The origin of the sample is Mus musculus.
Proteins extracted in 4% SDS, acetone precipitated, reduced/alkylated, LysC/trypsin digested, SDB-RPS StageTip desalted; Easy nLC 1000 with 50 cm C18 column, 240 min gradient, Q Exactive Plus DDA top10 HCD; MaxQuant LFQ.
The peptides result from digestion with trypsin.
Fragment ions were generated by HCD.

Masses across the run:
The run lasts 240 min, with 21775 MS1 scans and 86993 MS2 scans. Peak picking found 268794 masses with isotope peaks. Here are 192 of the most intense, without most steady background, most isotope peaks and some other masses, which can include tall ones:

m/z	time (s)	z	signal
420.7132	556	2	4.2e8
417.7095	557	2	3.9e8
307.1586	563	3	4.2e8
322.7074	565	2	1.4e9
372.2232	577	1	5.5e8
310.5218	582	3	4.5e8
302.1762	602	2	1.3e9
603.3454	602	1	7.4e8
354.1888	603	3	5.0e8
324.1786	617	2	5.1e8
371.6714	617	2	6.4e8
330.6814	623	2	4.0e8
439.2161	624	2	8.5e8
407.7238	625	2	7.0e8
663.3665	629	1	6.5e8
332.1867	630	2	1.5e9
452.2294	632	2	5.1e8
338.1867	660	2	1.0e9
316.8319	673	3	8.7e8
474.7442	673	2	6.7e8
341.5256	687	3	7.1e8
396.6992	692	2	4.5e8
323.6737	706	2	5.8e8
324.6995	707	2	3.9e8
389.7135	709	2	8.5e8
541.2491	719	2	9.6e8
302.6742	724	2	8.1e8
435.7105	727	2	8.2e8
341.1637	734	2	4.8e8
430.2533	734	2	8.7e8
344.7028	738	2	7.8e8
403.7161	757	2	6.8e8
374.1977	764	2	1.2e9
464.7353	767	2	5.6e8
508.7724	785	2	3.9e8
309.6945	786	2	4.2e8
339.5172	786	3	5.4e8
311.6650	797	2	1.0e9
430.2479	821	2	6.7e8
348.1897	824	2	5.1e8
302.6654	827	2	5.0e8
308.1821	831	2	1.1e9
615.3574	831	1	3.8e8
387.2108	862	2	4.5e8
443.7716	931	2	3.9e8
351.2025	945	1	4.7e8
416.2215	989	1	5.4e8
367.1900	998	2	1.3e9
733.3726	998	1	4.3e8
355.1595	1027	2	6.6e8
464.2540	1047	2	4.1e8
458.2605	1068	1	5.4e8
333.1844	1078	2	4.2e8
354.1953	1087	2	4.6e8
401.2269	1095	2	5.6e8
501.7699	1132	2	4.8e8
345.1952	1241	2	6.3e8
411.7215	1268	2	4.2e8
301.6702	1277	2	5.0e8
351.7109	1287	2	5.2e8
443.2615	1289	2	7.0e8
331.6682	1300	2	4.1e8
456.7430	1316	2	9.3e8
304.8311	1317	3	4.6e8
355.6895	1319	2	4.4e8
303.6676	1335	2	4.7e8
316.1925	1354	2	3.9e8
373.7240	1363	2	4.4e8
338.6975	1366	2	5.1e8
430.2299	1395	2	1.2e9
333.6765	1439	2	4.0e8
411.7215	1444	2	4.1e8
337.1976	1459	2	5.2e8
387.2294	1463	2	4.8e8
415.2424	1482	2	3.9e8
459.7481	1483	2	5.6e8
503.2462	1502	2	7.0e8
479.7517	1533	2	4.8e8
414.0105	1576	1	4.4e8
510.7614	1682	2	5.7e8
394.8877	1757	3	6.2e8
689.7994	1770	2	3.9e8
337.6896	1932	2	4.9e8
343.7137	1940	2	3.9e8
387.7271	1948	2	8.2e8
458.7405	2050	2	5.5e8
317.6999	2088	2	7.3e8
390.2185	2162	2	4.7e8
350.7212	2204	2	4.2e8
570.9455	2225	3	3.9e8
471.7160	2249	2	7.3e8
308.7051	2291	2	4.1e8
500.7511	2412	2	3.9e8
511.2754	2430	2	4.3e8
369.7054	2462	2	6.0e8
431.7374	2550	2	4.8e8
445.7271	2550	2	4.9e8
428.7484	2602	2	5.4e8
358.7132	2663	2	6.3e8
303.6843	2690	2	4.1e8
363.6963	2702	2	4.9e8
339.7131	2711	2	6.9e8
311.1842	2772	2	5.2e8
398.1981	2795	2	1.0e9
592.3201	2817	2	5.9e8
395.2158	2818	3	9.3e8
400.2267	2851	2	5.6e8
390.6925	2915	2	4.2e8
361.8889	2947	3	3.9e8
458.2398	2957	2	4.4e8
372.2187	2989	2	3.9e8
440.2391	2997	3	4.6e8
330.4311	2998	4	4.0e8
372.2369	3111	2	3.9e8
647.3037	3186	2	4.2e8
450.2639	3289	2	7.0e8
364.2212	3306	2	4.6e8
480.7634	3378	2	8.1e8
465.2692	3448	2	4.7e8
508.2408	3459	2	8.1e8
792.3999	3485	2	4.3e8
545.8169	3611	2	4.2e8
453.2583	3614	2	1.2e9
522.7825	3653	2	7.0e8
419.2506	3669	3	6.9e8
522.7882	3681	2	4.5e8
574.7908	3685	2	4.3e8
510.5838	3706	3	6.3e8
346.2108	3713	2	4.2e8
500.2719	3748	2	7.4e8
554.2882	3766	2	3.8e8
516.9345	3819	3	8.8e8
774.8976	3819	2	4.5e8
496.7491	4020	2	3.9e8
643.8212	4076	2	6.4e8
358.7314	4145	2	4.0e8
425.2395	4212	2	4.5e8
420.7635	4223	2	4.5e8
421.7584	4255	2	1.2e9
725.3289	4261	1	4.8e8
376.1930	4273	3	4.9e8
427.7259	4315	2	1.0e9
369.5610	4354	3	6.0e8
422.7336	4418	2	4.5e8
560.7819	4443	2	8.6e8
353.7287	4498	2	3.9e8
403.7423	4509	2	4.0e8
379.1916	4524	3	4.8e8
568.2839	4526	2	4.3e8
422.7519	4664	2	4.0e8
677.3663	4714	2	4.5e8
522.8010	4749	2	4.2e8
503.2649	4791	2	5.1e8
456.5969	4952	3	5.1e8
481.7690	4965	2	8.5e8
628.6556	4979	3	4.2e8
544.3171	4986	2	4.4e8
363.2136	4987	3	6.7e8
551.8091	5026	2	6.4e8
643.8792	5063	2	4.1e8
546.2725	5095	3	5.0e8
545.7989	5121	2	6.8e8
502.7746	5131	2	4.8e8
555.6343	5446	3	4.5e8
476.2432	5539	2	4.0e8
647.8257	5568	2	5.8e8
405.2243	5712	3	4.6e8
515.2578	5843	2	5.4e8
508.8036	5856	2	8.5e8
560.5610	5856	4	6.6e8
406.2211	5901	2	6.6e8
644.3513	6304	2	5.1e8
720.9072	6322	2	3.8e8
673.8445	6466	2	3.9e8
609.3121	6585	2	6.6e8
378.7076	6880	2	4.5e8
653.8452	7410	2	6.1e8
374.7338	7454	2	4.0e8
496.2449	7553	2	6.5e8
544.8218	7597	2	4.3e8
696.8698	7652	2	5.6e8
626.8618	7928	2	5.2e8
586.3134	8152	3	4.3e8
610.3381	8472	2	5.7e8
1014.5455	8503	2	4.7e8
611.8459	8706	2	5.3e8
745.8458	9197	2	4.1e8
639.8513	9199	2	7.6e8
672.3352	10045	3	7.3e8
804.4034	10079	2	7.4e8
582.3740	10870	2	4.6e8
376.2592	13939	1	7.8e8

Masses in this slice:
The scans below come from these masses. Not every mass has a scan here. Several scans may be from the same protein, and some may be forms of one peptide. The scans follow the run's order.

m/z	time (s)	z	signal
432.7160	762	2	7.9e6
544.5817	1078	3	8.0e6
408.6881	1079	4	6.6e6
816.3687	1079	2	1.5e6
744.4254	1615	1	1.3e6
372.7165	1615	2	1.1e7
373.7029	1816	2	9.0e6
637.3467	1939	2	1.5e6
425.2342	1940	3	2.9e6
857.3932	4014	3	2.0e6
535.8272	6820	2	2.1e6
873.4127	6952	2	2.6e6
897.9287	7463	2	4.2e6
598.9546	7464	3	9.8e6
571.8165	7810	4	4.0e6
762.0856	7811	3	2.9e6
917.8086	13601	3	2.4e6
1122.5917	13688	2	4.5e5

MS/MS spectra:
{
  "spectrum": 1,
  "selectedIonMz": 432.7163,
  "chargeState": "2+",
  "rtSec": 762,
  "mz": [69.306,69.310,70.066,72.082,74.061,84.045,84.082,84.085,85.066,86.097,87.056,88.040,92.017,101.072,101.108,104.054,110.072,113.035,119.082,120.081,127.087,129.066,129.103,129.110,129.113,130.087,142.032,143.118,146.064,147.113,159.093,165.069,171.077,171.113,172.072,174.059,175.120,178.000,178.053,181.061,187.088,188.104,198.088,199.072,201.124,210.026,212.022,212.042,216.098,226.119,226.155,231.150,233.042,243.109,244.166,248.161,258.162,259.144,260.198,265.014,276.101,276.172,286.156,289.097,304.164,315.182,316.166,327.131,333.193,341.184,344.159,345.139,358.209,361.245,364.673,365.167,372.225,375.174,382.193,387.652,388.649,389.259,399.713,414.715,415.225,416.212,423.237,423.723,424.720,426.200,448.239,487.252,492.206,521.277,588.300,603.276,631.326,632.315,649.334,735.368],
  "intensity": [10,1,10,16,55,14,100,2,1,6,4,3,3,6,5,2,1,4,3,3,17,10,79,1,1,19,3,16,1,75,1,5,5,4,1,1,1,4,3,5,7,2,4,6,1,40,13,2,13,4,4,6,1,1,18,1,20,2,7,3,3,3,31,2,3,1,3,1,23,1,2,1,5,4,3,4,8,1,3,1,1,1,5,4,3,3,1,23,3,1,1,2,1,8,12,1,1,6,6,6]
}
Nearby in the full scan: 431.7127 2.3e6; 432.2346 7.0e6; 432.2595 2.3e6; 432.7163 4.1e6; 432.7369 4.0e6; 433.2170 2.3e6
Hits:
  TNQC[Carbamidomethyl]TLK - high, 99%
Source protein: Apolipoprotein B-100 (Apob, E9Q414)
Fragment matches: {"a1": 74.061, "imm Q-NH3": 84.045, "imm K-NH3": 84.082, "imm L/I": 86.097, "imm N": 87.056, "imm Q": 101.072, "imm K": 101.108, "y1-H2O": 129.103, "y1-NH3": 130.087, "y1": 147.113, "a2": 188.104, "b2-H2O": 198.088, "b2-NH3": 199.072, "b2": 216.098, "y2": 260.198, "a3": 316.166, "b3-NH3": 327.131, "b3": 344.159, "y3": 361.245, "y6²⁺": 382.193, "y4": 521.277, "y5-H2O": 631.326, "y5-NH3": 632.315, "y5": 649.334}
Likely also present: KFTENPK [z=2] - y2 244.166, b2 276.172, y3 358.209, y4 487.252, y5 588.300, y6 735.368

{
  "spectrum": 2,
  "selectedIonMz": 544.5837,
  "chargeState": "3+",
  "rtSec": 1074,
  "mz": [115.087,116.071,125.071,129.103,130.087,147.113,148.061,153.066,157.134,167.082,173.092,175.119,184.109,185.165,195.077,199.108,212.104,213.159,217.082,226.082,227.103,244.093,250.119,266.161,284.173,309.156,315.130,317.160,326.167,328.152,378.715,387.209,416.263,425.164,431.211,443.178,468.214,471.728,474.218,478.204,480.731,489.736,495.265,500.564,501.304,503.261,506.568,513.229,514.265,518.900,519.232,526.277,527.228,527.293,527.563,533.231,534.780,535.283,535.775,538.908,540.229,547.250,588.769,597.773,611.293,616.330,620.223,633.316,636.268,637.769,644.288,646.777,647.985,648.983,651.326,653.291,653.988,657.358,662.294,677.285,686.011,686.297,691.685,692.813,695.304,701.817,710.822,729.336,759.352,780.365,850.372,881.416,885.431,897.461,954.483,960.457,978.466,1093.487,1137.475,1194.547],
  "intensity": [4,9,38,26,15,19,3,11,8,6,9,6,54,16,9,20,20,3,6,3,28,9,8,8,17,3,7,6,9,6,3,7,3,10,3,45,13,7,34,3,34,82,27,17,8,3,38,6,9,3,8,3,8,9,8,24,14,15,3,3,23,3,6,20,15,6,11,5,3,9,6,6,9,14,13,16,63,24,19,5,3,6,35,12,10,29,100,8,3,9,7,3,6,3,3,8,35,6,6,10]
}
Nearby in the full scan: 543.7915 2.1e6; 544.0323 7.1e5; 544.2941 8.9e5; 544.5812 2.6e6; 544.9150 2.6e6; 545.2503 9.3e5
Hits:
  NPPETDPTEHTEHK - high, 99%
Source protein: Carboxylesterase 1C (Ces1c, P23953)
Fragment matches: {"y1-H2O": 129.103, "y1-NH3": 130.087, "y1": 147.113, "a2": 184.109, "b2-NH3": 195.077, "internal-PT": 199.108, "b2": 212.104, "internal-TD": 217.082, "internal-PE": 227.103, "y2-H2O": 266.161, "y2": 284.173, "b3": 309.156, "y5-H2O²⁺": 317.160, "y5²⁺": 326.167, "internal-PET": 328.152, "internal-PETD": 443.178, "y12³⁺": 474.218, "y8-H2O²⁺": 480.731, "y8²⁺": 489.736, "y13³⁺": 506.568, "y4": 514.265, "precursor-NH3³⁺": 538.908, "internal-PPETD": 540.229, "y9²⁺": 547.250, "y10-H2O²⁺": 588.769, "y10²⁺": 597.773, "y5-H2O": 633.316, "b6-H2O": 636.268, "y5": 651.326, "y11-H2O²⁺": 653.291, "y11²⁺": 662.294, "internal-PTEHTE": 695.304, "y12-H2O²⁺": 701.817, "y12²⁺": 710.822, "y13²⁺": 759.352, "y6": 780.365, "y7": 881.416, "y8-H2O": 960.457, "y8": 978.466, "y9": 1093.487, "y10": 1194.547}

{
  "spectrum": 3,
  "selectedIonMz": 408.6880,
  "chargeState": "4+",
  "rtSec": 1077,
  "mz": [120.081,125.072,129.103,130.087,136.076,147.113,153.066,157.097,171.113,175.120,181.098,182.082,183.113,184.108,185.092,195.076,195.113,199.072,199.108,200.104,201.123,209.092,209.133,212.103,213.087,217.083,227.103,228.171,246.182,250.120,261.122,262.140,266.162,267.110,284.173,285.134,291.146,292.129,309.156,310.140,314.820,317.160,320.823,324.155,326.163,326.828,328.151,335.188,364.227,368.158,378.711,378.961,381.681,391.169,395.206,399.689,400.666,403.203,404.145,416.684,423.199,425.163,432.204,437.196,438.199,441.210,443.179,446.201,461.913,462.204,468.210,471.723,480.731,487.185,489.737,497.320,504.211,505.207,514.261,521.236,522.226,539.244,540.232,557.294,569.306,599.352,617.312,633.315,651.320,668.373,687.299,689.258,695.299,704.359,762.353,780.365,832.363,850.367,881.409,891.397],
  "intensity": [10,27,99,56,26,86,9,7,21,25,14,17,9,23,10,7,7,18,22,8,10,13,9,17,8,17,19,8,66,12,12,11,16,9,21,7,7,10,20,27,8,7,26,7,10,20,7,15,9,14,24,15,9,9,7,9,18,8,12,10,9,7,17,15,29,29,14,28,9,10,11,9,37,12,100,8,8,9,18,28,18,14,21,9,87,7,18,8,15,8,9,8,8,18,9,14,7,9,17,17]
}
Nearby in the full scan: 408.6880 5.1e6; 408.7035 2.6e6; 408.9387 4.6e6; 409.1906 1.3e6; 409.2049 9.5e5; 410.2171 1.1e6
Same neutral mass as scan 2, in a different charge state and at about the same time. Shared peaks include that scan's y1, y2, y4, y5, y5²⁺, y6, y7 and y8²⁺.
Hits:
  NPPETDPTEHTEHK - high, 98%
Source protein: Carboxylesterase 1C (Ces1c, P23953)
Fragment matches: {"y1-H2O": 129.103, "y1-NH3": 130.087, "y1": 147.113, "a2": 184.108, "b2-NH3": 195.076, "b2": 212.103, "y2-H2O": 266.162, "y2": 284.173, "b3-H2O": 291.146, "b3-NH3": 292.129, "b3": 309.156, "internal-PET-H2O": 310.140, "y5-H2O²⁺": 317.160, "internal-PPE": 324.155, "y5²⁺": 326.163, "y8³⁺": 326.828, "internal-PET": 328.151, "internal-TEH": 368.158, "y6-H2O²⁺": 381.681, "y3-H2O": 395.206, "y7-H2O²⁺": 432.204, "b4": 438.199, "y7²⁺": 441.210, "internal-PETD": 443.179, "y8-H2O²⁺": 480.731, "y8²⁺": 489.737, "y4": 514.261, "b5-H2O": 521.236, "b5-NH3": 522.226, "b5": 539.244, "internal-PPETD": 540.232, "y5-H2O": 633.315, "y5": 651.320, "internal-PTEHTE": 695.299, "y6-H2O": 762.353, "y6": 780.365, "y7": 881.409}

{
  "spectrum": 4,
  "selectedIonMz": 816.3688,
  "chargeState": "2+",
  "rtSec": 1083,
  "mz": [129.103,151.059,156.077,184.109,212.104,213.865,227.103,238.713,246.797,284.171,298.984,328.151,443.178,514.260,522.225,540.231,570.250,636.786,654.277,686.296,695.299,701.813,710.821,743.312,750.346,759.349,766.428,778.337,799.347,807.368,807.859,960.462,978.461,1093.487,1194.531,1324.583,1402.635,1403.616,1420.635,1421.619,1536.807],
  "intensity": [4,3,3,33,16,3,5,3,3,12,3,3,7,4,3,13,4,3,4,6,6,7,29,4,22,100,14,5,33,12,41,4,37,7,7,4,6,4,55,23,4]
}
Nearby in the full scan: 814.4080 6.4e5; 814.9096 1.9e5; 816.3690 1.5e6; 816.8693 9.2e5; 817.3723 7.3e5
The same neutral mass as scan 3, at another charge and at about the same time. Shared peaks include scan 3's b2, y2 and y4.
Hits:
  NPPETDPTEHTEHK - high, 99%
Source protein: Carboxylesterase 1C (Ces1c, P23953)
Fragment matches: {"y1-H2O": 129.103, "a2": 184.109, "b2": 212.104, "internal-PE": 227.103, "y2": 284.171, "internal-PET": 328.151, "internal-PETD": 443.178, "y4": 514.260, "b5-NH3": 522.225, "internal-PPETD": 540.231, "b6": 654.277, "internal-PTEHTE": 695.299, "y12-H2O²⁺": 701.813, "y12²⁺": 710.821, "b13²⁺": 743.312, "y13-H2O²⁺": 750.346, "y13²⁺": 759.349, "precursor-H2O²⁺": 807.368, "precursor-NH3²⁺": 807.859, "y8-H2O": 960.462, "y8": 978.461, "y9": 1093.487, "y10": 1194.531, "y12-H2O": 1402.635, "y12-NH3": 1403.616, "y12": 1420.635}

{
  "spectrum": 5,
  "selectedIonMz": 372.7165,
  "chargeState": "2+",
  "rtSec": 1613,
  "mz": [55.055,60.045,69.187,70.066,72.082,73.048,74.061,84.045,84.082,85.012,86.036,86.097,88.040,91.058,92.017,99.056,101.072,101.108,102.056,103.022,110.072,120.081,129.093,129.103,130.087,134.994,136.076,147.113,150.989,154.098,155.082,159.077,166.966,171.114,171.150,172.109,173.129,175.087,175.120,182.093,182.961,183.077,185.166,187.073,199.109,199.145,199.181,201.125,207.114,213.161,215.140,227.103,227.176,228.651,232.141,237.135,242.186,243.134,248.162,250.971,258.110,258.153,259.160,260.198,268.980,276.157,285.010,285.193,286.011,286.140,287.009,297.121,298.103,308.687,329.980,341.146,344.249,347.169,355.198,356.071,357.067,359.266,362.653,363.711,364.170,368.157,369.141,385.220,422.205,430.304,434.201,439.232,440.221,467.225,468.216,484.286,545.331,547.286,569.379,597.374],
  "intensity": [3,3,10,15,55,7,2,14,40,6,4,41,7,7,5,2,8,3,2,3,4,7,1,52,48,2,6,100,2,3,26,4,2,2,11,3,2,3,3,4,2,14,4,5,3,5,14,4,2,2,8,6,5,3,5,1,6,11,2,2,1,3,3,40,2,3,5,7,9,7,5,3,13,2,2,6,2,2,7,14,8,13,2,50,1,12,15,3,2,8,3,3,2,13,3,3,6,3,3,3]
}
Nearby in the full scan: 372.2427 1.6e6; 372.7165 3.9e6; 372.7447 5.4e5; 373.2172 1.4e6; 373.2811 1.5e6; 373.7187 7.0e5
Hits:
  QADAVLK - high, 99%
Source protein: Apolipoprotein B-100 (Apob, E9Q414)
Fragment matches: {"imm V": 72.082, "imm Q-NH3": 84.045, "imm K-NH3": 84.082, "imm L/I": 86.097, "imm D": 88.040, "a1": 101.072, "imm K": 101.108, "y1-H2O": 129.103, "y1-NH3": 130.087, "y1": 147.113, "internal-AD-CO": 159.077, "internal-AV": 171.114, "a2": 172.109, "b2-H2O": 182.093, "b2-NH3": 183.077, "internal-VL-CO": 185.166, "internal-AD": 187.073, "internal-VL": 213.161, "y2-H2O": 242.186, "internal-ADA": 258.110, "y2": 260.198, "internal-DAV": 286.140, "b3-H2O": 297.121, "b3-NH3": 298.103, "y6²⁺": 308.687, "y3": 359.266, "precursor-H2O²⁺": 363.711, "b4-H2O": 368.157, "b4-NH3": 369.141, "y4": 430.304, "b5-H2O": 467.225, "y5": 545.331}

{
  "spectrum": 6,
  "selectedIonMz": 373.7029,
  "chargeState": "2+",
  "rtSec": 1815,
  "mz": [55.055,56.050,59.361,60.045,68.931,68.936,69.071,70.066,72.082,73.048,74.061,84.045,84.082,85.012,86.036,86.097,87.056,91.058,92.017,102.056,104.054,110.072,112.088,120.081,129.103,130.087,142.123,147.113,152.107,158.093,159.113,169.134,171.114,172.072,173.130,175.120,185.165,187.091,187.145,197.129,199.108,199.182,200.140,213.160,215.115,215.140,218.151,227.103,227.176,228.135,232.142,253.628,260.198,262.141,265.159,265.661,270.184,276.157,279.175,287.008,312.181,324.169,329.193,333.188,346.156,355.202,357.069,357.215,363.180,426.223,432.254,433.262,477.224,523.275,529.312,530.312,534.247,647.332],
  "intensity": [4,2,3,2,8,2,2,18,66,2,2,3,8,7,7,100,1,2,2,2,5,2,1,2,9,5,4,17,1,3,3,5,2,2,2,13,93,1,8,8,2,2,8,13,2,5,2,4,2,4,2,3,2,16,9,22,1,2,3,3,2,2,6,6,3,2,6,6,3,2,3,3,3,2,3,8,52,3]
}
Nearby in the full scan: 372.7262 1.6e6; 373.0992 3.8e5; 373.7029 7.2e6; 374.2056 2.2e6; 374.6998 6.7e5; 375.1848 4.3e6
Hits:
  VIGNMGR - high, 99%
Source protein: Apolipoprotein B-100 (Apob, E9Q414)
Fragment matches: {"imm V": 72.082, "imm L/I": 86.097, "imm N": 87.056, "imm M": 104.054, "imm R-NH3": 112.088, "y1-NH3": 158.093, "internal-IG": 171.114, "internal-GN": 172.072, "y1": 175.120, "a2": 185.165, "b2": 213.160, "y2-NH3": 215.115, "y2": 232.142, "b3": 270.184, "y6²⁺": 324.169, "y3-NH3": 346.156, "y3": 363.180, "y4": 477.224, "y5": 534.247, "y6": 647.332}

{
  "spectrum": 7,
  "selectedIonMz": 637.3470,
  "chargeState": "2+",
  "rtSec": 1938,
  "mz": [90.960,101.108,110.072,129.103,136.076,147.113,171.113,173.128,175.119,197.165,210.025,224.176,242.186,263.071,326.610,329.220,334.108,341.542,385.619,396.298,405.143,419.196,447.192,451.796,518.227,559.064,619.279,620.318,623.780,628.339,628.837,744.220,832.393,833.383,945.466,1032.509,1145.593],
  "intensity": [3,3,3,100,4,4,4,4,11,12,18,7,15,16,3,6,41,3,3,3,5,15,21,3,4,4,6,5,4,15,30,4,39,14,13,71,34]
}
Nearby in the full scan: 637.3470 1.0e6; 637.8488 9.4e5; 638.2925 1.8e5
Hits:
  KLSISEQNAQR - high, 99%
Source protein: Apolipoprotein B-100 (Apob, E9Q414)
Fragment matches: {"a1": 101.108, "y1": 175.119, "b2-H2O": 224.176, "b2": 242.186, "b3": 329.220, "precursor-H2O²⁺": 628.339, "precursor-NH3²⁺": 628.837, "y7": 832.393, "y9": 1032.509, "y10": 1145.593}

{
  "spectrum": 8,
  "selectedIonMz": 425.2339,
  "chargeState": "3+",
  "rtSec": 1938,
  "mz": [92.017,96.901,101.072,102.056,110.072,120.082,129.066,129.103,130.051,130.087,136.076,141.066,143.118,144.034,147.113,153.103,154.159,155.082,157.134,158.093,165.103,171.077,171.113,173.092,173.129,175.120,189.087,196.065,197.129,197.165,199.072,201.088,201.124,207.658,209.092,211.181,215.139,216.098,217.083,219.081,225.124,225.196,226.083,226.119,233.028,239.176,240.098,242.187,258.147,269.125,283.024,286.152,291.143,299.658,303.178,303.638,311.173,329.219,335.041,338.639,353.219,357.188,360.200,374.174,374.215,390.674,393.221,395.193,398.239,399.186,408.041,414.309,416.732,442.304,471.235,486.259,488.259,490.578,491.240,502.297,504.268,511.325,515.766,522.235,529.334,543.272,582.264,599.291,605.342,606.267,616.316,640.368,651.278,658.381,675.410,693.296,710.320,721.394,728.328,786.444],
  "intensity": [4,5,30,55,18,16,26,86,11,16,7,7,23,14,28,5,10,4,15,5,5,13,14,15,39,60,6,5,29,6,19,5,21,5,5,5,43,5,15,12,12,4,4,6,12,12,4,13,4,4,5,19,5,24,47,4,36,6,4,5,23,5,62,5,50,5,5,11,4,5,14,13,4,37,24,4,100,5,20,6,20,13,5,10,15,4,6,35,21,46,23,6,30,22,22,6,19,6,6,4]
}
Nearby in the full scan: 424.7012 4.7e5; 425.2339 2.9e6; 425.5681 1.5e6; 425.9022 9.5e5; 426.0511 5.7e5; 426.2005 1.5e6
Same neutral mass as scan 7, at another charge and at about the same time. Shared peaks include that scan's b2, b3 and y1.
Hits:
  KLSISEQNAQR - high, 99%
Source protein: Apolipoprotein B-100 (Apob, E9Q414)
Fragment matches: {"imm Q": 101.072, "imm E": 102.056, "y1-NH3": 158.093, "y1": 175.120, "b2": 242.187, "y2-NH3": 286.152, "y2": 303.178, "b3": 329.219, "y3-NH3": 357.188, "y3": 374.215, "a4": 414.309, "b4": 442.304, "y4-NH3": 471.235, "b9²⁺": 486.259, "y4": 488.259, "b5-H2O": 511.325, "b5": 529.334, "y5-NH3": 599.291, "y5": 616.316, "b6-H2O": 640.368, "b6": 658.381, "y6-NH3": 728.328, "b7": 786.444}

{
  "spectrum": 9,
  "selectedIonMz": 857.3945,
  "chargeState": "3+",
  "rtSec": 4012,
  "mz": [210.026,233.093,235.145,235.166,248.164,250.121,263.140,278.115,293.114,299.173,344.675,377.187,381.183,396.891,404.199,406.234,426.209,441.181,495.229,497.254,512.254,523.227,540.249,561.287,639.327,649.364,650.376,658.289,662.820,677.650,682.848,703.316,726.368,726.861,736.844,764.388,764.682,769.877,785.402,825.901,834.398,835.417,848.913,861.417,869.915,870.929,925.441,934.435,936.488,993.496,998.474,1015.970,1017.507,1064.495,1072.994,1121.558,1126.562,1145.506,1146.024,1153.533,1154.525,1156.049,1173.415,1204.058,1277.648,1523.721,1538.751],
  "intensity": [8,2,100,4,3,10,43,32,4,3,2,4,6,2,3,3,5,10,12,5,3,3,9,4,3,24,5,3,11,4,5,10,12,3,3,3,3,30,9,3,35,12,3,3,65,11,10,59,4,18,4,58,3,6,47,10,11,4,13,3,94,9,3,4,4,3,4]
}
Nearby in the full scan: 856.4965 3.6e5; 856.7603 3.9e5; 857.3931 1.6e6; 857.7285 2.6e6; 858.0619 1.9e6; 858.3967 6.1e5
Hits:
  YVYNYEAESSSGVQGTADSRSATK - high, 99%
Source protein: Apolipoprotein B-100 (Apob, E9Q414)
Fragment matches: {"a2": 235.145, "y2": 248.164, "internal-YN-CO": 250.121, "b2": 263.140, "internal-YN": 278.115, "internal-YE": 293.114, "y4": 406.234, "b3": 426.209, "internal-YNY": 441.181, "y10²⁺": 497.254, "a4": 512.254, "b4-NH3": 523.227, "b4": 540.249, "y11²⁺": 561.287, "y13²⁺": 639.327, "y6": 649.364, "y14²⁺": 682.848, "b5": 703.316, "y15²⁺": 726.368, "y7": 764.388, "y16²⁺": 769.877, "y17²⁺": 834.398, "y8": 835.417, "y18-NH3²⁺": 861.417, "y18²⁺": 869.915, "y19-H2O²⁺": 925.441, "y19²⁺": 934.435, "y9": 936.488, "y10": 993.496, "y20²⁺": 1015.970, "y21-NH3²⁺": 1064.495, "y21²⁺": 1072.994, "y11": 1121.558, "y22-H2O²⁺": 1145.506, "y22-NH3²⁺": 1146.024, "y22²⁺": 1154.525, "y23²⁺": 1204.058, "y13": 1277.648, "y16": 1538.751}

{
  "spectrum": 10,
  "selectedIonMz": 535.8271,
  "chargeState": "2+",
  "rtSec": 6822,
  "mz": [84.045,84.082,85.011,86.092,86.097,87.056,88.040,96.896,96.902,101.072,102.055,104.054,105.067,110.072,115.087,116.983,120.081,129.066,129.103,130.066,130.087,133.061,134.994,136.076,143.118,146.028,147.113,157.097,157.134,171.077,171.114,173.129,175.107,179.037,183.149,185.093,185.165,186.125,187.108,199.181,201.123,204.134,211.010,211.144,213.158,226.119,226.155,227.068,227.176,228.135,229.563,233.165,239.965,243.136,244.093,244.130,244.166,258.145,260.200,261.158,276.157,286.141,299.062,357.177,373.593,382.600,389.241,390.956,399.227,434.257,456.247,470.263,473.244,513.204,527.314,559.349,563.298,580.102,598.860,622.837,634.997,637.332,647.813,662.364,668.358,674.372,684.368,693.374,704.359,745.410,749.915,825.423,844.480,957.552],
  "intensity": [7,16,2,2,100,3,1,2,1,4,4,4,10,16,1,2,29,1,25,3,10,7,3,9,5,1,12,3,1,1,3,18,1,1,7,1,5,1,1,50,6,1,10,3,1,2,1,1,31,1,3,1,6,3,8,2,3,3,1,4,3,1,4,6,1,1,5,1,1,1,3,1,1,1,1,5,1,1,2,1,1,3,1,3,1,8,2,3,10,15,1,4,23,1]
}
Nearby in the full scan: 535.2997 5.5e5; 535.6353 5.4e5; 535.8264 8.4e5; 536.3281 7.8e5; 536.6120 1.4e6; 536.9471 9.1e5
Hits:
  LLVADAVIEK - high, 99%
Source protein: Tryptophan--tRNA ligase, mitochondrial (Wars2, Q9CYK1)
Fragment matches: {"imm E-H2O": 84.045, "imm K-NH3": 84.082, "imm L/I": 86.097, "imm D": 88.040, "imm E": 102.055, "y1-H2O": 129.103, "y1-NH3": 130.087, "internal-VA-CO": 143.118, "y1": 147.113, "internal-VA": 171.114, "internal-LV-CO": 185.165, "a2": 199.181, "internal-LV": 213.158, "b2": 227.176, "internal-IE": 243.136, "y2-H2O": 258.145, "y2": 276.157, "internal-VAD": 286.141, "internal-VADA": 357.177, "y3": 389.241, "internal-LVAD": 399.227, "precursor-NH3²⁺": 527.314, "y5": 559.349, "y6": 674.372, "y7": 745.410, "y8": 844.480}

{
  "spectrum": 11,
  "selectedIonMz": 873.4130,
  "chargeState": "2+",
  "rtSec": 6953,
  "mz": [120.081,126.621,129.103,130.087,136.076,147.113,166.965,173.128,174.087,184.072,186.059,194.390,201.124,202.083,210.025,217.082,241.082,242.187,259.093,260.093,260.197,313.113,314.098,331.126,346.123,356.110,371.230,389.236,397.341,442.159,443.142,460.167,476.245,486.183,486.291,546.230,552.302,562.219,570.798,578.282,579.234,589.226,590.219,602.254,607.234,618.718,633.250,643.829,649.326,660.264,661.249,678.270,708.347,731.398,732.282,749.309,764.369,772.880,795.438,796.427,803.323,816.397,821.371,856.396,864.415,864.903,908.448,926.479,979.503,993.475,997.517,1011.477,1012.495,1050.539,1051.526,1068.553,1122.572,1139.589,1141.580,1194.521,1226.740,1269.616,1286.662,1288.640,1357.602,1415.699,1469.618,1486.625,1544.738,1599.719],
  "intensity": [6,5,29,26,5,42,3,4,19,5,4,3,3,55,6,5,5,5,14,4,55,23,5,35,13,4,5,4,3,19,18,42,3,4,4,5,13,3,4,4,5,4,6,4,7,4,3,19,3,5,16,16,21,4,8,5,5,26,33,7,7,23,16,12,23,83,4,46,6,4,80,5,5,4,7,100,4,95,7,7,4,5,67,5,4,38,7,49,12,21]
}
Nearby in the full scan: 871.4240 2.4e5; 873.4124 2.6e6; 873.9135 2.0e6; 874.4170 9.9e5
Hits:
  NSEEFAAAMSRYELK - high, 99%
Source protein: Apolipoprotein B-100 (Apob, E9Q414)
Fragment matches: {"imm F": 120.081, "y1-H2O": 129.103, "y1-NH3": 130.087, "imm Y": 136.076, "y1": 147.113, "a2": 174.087, "b2-H2O": 184.072, "b2": 202.083, "internal-SE": 217.082, "internal-EE-H2O": 241.082, "y2-H2O": 242.187, "internal-EE": 259.093, "y2": 260.197, "b3-H2O": 313.113, "b3-NH3": 314.098, "b3": 331.126, "internal-SEE": 346.123, "y3-H2O": 371.230, "y3": 389.236, "b4-H2O": 442.159, "b4-NH3": 443.142, "b4": 460.167, "y4": 552.302, "b5-H2O": 589.226, "b5-NH3": 590.219, "b5": 607.234, "y11²⁺": 643.829, "b6-H2O": 660.264, "b6-NH3": 661.249, "b6": 678.270, "y12²⁺": 708.347, "b7-NH3": 732.282, "b7": 749.309, "y13-NH3²⁺": 764.369, "y13²⁺": 772.880, "y6": 795.438, "b8-NH3": 803.323, "y14²⁺": 816.397, "precursor-H2O²⁺": 864.415, "precursor-NH3²⁺": 864.903, "y7": 926.479, "y8-H2O": 979.503, "y8": 997.517, "y9-H2O": 1050.539, "y9-NH3": 1051.526, "y9": 1068.553, "y10-NH3": 1122.572, "y10": 1139.589, "b11": 1194.521, "y11-NH3": 1269.616, "y11": 1286.662, "b12": 1357.602, "y12": 1415.699, "b13-NH3": 1469.618, "b13": 1486.625, "y13": 1544.738, "b14": 1599.719}

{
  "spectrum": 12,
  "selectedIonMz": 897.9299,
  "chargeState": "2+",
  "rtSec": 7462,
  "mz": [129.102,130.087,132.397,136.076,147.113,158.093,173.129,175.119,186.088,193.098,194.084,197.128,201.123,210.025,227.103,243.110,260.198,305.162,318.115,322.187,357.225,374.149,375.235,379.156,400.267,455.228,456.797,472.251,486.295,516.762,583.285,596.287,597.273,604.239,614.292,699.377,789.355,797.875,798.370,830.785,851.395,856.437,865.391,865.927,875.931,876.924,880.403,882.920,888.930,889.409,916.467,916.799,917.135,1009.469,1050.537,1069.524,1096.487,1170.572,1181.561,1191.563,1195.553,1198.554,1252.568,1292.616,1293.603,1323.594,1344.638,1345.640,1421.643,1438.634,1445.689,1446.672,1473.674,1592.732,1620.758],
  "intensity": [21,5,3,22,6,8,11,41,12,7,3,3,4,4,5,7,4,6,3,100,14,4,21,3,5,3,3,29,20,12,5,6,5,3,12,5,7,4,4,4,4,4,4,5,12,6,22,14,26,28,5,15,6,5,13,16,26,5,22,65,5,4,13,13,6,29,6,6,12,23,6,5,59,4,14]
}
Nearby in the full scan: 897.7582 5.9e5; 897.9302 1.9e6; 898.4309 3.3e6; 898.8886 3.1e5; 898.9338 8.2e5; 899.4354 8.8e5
Hits:
  SLRDAGVSTYMYEFR - high, 99%
Source protein: Carboxylesterase 1C (Ces1c, P23953)
Fragment matches: {"imm Y": 136.076, "y1-NH3": 158.093, "a2": 173.129, "y1": 175.119, "b2": 201.123, "y2-NH3": 305.162, "y2": 322.187, "b3": 357.225, "b4-NH3": 455.228, "b4": 472.251, "b10-H2O²⁺": 516.762, "b6-NH3": 583.285, "y4-H2O": 596.287, "y4-NH3": 597.273, "y4": 614.292, "b7": 699.377, "y13-NH3²⁺": 789.355, "y13²⁺": 797.875, "y13²⁺ M+1": 798.370, "precursor-H2O²⁺": 888.930, "precursor-NH3²⁺": 889.409, "b10": 1050.537, "y8": 1096.487, "b11": 1181.561, "y9": 1195.553, "y10": 1252.568, "y11": 1323.594, "b12": 1344.638, "b12 M+1": 1345.640, "y12": 1438.634, "b13": 1473.674, "b14": 1620.758}

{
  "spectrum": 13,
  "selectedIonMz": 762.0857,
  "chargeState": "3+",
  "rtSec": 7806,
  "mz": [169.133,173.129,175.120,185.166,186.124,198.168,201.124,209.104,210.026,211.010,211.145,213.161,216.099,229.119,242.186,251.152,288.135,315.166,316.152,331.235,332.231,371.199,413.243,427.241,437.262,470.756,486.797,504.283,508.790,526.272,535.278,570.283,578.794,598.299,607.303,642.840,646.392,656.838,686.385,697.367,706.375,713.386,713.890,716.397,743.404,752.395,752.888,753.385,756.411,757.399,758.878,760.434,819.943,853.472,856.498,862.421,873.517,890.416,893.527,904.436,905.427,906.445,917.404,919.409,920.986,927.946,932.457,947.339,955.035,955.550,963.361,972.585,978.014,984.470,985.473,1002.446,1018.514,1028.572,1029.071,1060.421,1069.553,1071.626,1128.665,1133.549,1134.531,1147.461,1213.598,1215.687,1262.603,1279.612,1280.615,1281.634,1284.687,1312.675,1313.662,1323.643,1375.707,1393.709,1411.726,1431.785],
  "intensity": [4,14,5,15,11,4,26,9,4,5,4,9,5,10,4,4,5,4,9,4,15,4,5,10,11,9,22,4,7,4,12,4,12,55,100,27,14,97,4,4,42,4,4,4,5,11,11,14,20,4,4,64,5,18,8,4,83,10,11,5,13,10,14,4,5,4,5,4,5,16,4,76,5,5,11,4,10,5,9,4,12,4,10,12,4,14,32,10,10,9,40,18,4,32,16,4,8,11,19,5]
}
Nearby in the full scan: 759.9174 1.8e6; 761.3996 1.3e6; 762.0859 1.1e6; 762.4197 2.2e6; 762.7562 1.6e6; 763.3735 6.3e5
Hits:
  DLFHRAISESGVVINTNVGKK - high, 99%
Source protein: Carboxylesterase 1C (Ces1c, P23953)
Fragment matches: {"internal-VI-CO": 185.166, "internal-GK": 186.124, "a2": 201.124, "internal-VI": 213.161, "internal-NT": 216.099, "b2": 229.119, "internal-TNV": 315.166, "y3": 332.231, "b7²⁺": 427.241, "y8²⁺": 437.262, "b8²⁺": 470.756, "y9²⁺": 486.797, "b9-H2O²⁺": 526.272, "b9²⁺": 535.278, "b10-NH3²⁺": 570.283, "b10²⁺": 578.794, "b11-H2O²⁺": 598.299, "b11²⁺": 607.303, "y6": 646.392, "b12²⁺": 656.838, "b13-H2O²⁺": 697.367, "b13²⁺": 706.375, "y14²⁺": 716.397, "y7-NH3": 743.404, "precursor-NH3³⁺": 756.411, "y7": 760.434, "b15²⁺": 819.943, "b7": 853.472, "y8-NH3": 856.498, "y8": 873.517, "y18²⁺": 955.035, "y9-NH3": 955.550, "y9": 972.585, "y19²⁺": 1028.572, "y19²⁺ M+1": 1029.071, "b9": 1069.553, "y11": 1128.665, "b11": 1213.598, "b12": 1312.675, "b13-H2O": 1393.709, "b13": 1411.726, "y14": 1431.785}

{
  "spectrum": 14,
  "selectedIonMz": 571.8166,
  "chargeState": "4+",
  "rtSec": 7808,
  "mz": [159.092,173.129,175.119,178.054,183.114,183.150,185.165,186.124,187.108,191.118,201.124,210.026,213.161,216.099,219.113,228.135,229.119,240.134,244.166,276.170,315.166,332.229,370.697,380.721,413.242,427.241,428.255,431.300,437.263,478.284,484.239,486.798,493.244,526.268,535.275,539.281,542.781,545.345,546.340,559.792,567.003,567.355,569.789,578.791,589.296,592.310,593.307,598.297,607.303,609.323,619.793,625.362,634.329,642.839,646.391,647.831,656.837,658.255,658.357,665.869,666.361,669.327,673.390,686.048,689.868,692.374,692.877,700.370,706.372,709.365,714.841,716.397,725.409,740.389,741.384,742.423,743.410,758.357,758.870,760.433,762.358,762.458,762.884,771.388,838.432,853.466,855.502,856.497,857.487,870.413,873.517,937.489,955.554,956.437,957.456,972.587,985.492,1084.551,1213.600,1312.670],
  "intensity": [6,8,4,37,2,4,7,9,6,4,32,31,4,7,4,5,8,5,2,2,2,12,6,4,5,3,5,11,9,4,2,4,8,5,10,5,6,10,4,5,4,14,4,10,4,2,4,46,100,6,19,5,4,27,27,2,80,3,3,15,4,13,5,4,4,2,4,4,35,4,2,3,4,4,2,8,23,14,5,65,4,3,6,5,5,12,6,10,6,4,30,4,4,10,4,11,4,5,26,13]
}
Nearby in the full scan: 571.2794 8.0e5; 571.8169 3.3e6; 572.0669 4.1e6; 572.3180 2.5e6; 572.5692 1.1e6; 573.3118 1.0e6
The same neutral mass as scan 13, at another charge and at about the same time. Shared peaks include that scan's y3, y6, y7, y8, y8²⁺, y9, y9²⁺ and y14²⁺.
Hits:
  DLFHRAISESGVVINTNVGKK - high, 99%
Source protein: Carboxylesterase 1C (Ces1c, P23953)
Fragment matches: {"internal-VI-CO": 185.165, "internal-GK": 186.124, "a2": 201.124, "internal-VI": 213.161, "internal-NT": 216.099, "internal-IN": 228.135, "b2": 229.119, "internal-TNV": 315.166, "y3": 332.229, "b6²⁺": 370.697, "y7²⁺": 380.721, "b7²⁺": 427.241, "y8-H2O²⁺": 428.255, "y4": 431.300, "y8²⁺": 437.263, "y9-NH3²⁺": 478.284, "y9²⁺": 486.798, "b9-H2O²⁺": 526.268, "b9²⁺": 535.275, "y5": 545.345, "b10-H2O²⁺": 569.789, "b10²⁺": 578.791, "b11-H2O²⁺": 598.297, "b11²⁺": 607.303, "y6": 646.391, "b12-H2O²⁺": 647.831, "b12²⁺": 656.837, "y19³⁺": 686.048, "b13²⁺": 706.372, "y14²⁺": 716.397, "b6": 740.389, "y7-H2O": 742.423, "y7-NH3": 743.410, "y7": 760.433, "b7": 853.466, "y8-H2O": 855.502, "y8-NH3": 856.497, "y8": 873.517, "y9-NH3": 955.554, "y9": 972.587, "b11": 1213.600, "b12": 1312.670}

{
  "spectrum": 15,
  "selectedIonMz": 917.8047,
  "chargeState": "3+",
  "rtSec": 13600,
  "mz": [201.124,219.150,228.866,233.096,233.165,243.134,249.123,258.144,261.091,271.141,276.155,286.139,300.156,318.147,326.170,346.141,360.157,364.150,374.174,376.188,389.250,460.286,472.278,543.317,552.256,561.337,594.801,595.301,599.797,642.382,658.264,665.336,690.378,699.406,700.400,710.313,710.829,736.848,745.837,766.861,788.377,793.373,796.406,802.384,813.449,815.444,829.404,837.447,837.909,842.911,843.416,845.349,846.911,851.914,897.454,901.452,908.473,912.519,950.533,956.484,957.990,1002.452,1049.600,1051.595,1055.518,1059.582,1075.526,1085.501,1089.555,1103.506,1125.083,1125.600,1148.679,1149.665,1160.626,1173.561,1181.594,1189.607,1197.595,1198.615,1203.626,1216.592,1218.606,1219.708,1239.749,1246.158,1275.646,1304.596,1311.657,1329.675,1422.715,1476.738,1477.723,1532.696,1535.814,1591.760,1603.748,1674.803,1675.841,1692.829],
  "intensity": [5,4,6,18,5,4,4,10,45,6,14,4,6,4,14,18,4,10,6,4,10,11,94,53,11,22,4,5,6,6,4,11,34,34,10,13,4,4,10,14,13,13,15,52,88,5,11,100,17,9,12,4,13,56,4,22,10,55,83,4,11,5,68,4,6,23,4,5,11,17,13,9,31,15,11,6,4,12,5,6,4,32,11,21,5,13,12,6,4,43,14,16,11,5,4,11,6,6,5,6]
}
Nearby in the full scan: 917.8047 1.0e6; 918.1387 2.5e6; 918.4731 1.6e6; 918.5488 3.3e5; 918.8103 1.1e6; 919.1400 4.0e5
Hits:
  MELEDEVRTILFDTFVNGVAPVEK - high, 99%
Source protein: Apolipoprotein B-100 (Apob, E9Q414)
Fragment matches: {"a2": 233.096, "internal-EL": 243.134, "internal-TF": 249.123, "y2-H2O": 258.144, "b2": 261.091, "internal-VNG": 271.141, "y2": 276.155, "internal-PVE": 326.170, "internal-FDT-H2O": 346.141, "internal-FDT": 364.150, "b3": 374.174, "internal-LFD": 376.188, "y4": 472.278, "y5": 543.317, "b9²⁺": 552.256, "b10-H2O²⁺": 599.797, "y6": 642.382, "b11²⁺": 665.336, "y7": 699.406, "y8-NH3": 796.406, "y8": 813.449, "b14-H2O²⁺": 837.909, "b14²⁺": 846.911, "y9": 912.519, "b8": 1002.452, "b18²⁺": 1055.518, "y10": 1059.582, "b9-H2O": 1085.501, "b9": 1103.506, "y20²⁺": 1125.083, "y11": 1160.626, "y21²⁺": 1189.607, "b10": 1216.592, "y22²⁺": 1246.158, "y12": 1275.646, "b11-H2O": 1311.657, "b11": 1329.675, "y13": 1422.715, "b12": 1476.738, "y14": 1535.814, "b13": 1591.760, "b14-H2O": 1674.803, "b14": 1692.829}

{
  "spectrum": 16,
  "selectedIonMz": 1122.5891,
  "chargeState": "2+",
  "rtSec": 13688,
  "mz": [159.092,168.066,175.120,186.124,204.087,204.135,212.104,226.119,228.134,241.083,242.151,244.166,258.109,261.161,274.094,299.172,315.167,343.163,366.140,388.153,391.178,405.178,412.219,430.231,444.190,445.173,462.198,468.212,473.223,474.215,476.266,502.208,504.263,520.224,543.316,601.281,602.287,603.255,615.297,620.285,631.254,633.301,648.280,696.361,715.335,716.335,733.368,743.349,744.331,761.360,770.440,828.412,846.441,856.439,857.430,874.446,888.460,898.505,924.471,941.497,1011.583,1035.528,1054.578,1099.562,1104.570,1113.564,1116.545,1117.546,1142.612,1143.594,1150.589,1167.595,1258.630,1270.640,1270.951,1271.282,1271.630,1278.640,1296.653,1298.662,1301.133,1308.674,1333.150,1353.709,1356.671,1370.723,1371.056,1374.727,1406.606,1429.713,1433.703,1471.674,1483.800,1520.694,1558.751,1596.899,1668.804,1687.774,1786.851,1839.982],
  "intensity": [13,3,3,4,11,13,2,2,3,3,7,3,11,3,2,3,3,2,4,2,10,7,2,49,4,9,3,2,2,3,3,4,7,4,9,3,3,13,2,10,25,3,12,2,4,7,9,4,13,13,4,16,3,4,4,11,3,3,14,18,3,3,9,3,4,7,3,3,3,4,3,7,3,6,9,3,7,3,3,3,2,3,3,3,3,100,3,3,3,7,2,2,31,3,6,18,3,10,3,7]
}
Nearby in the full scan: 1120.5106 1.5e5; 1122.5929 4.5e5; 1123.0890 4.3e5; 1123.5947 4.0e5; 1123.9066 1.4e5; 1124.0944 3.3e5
Hits:
  QEFGWIIPMMLQNLLPEGK - fairly high, 90%
Source protein: Carboxylesterase 1C (Ces1c, P23953)
Fragment matches: {"imm W": 159.092, "y2-H2O": 186.124, "y2": 204.135, "internal-NL": 228.134, "b2-NH3": 241.083, "internal-LQ": 242.151, "b2": 258.109, "y3-H2O": 315.167, "b3-NH3": 388.153, "internal-FGW": 391.178, "b3": 405.178, "y4-H2O": 412.219, "y4": 430.231, "b4-H2O": 444.190, "b4-NH3": 445.173, "b4": 462.198, "internal-IPMM": 473.223, "internal-FGWI": 504.263, "internal-EFGW": 520.224, "y5": 543.316, "internal-PMMLQ": 601.281, "a5": 620.285, "b5-NH3": 631.254, "b5": 648.280, "a6": 733.368, "b6-H2O": 743.349, "b6-NH3": 744.331, "b6": 761.360, "y7": 770.440, "b7-H2O": 856.439, "b7-NH3": 857.430, "b7": 874.446, "y8": 898.505, "y9": 1011.583, "precursor-H2O²⁺": 1113.564, "y10": 1142.612, "y12-NH3": 1353.709, "y12": 1370.723, "y13": 1483.800, "y14": 1596.899, "y16": 1839.982}

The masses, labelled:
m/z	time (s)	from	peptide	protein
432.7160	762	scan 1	TNQC[Carbamidomethyl]TLK	Apob
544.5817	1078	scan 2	NPPETDPTEHTEHK	Ces1c
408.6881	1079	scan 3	NPPETDPTEHTEHK	Ces1c
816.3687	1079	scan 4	NPPETDPTEHTEHK	Ces1c
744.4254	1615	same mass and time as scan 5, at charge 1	QADAVLK	Apob
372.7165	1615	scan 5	QADAVLK	Apob
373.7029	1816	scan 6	VIGNMGR	Apob
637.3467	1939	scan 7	KLSISEQNAQR	Apob
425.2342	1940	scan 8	KLSISEQNAQR	Apob
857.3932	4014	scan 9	YVYNYEAESSSGVQGTADSRSATK	Apob
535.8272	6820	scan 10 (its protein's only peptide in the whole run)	LLVADAVIEK	Wars2 (rests on one peptide)
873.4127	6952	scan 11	NSEEFAAAMSRYELK	Apob
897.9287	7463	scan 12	SLRDAGVSTYMYEFR	Ces1c
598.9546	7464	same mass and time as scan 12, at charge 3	SLRDAGVSTYMYEFR	Ces1c
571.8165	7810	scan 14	DLFHRAISESGVVINTNVGKK	Ces1c
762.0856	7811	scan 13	DLFHRAISESGVVINTNVGKK	Ces1c
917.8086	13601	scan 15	MELEDEVRTILFDTFVNGVAPVEK	Apob
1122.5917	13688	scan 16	QEFGWIIPMMLQNLLPEGK	Ces1c

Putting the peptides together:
- Scans 1, 5, 6, 7, 8, 9, 11 and 15: 7 peptides of Apolipoprotein B-100 (Apob, E9Q414). These scans cover residues 52-75, 94-100, 118-132, 321-327, 334-344, 491-497 and 534-557 of its 4505 residues.
- Scans 2, 3, 4, 12, 13, 14 and 16: 4 peptides of Carboxylesterase 1C (Ces1c, P23953). These scans cover residues 238-258, 341-359, 423-437 and 541-554 of its 554 residues.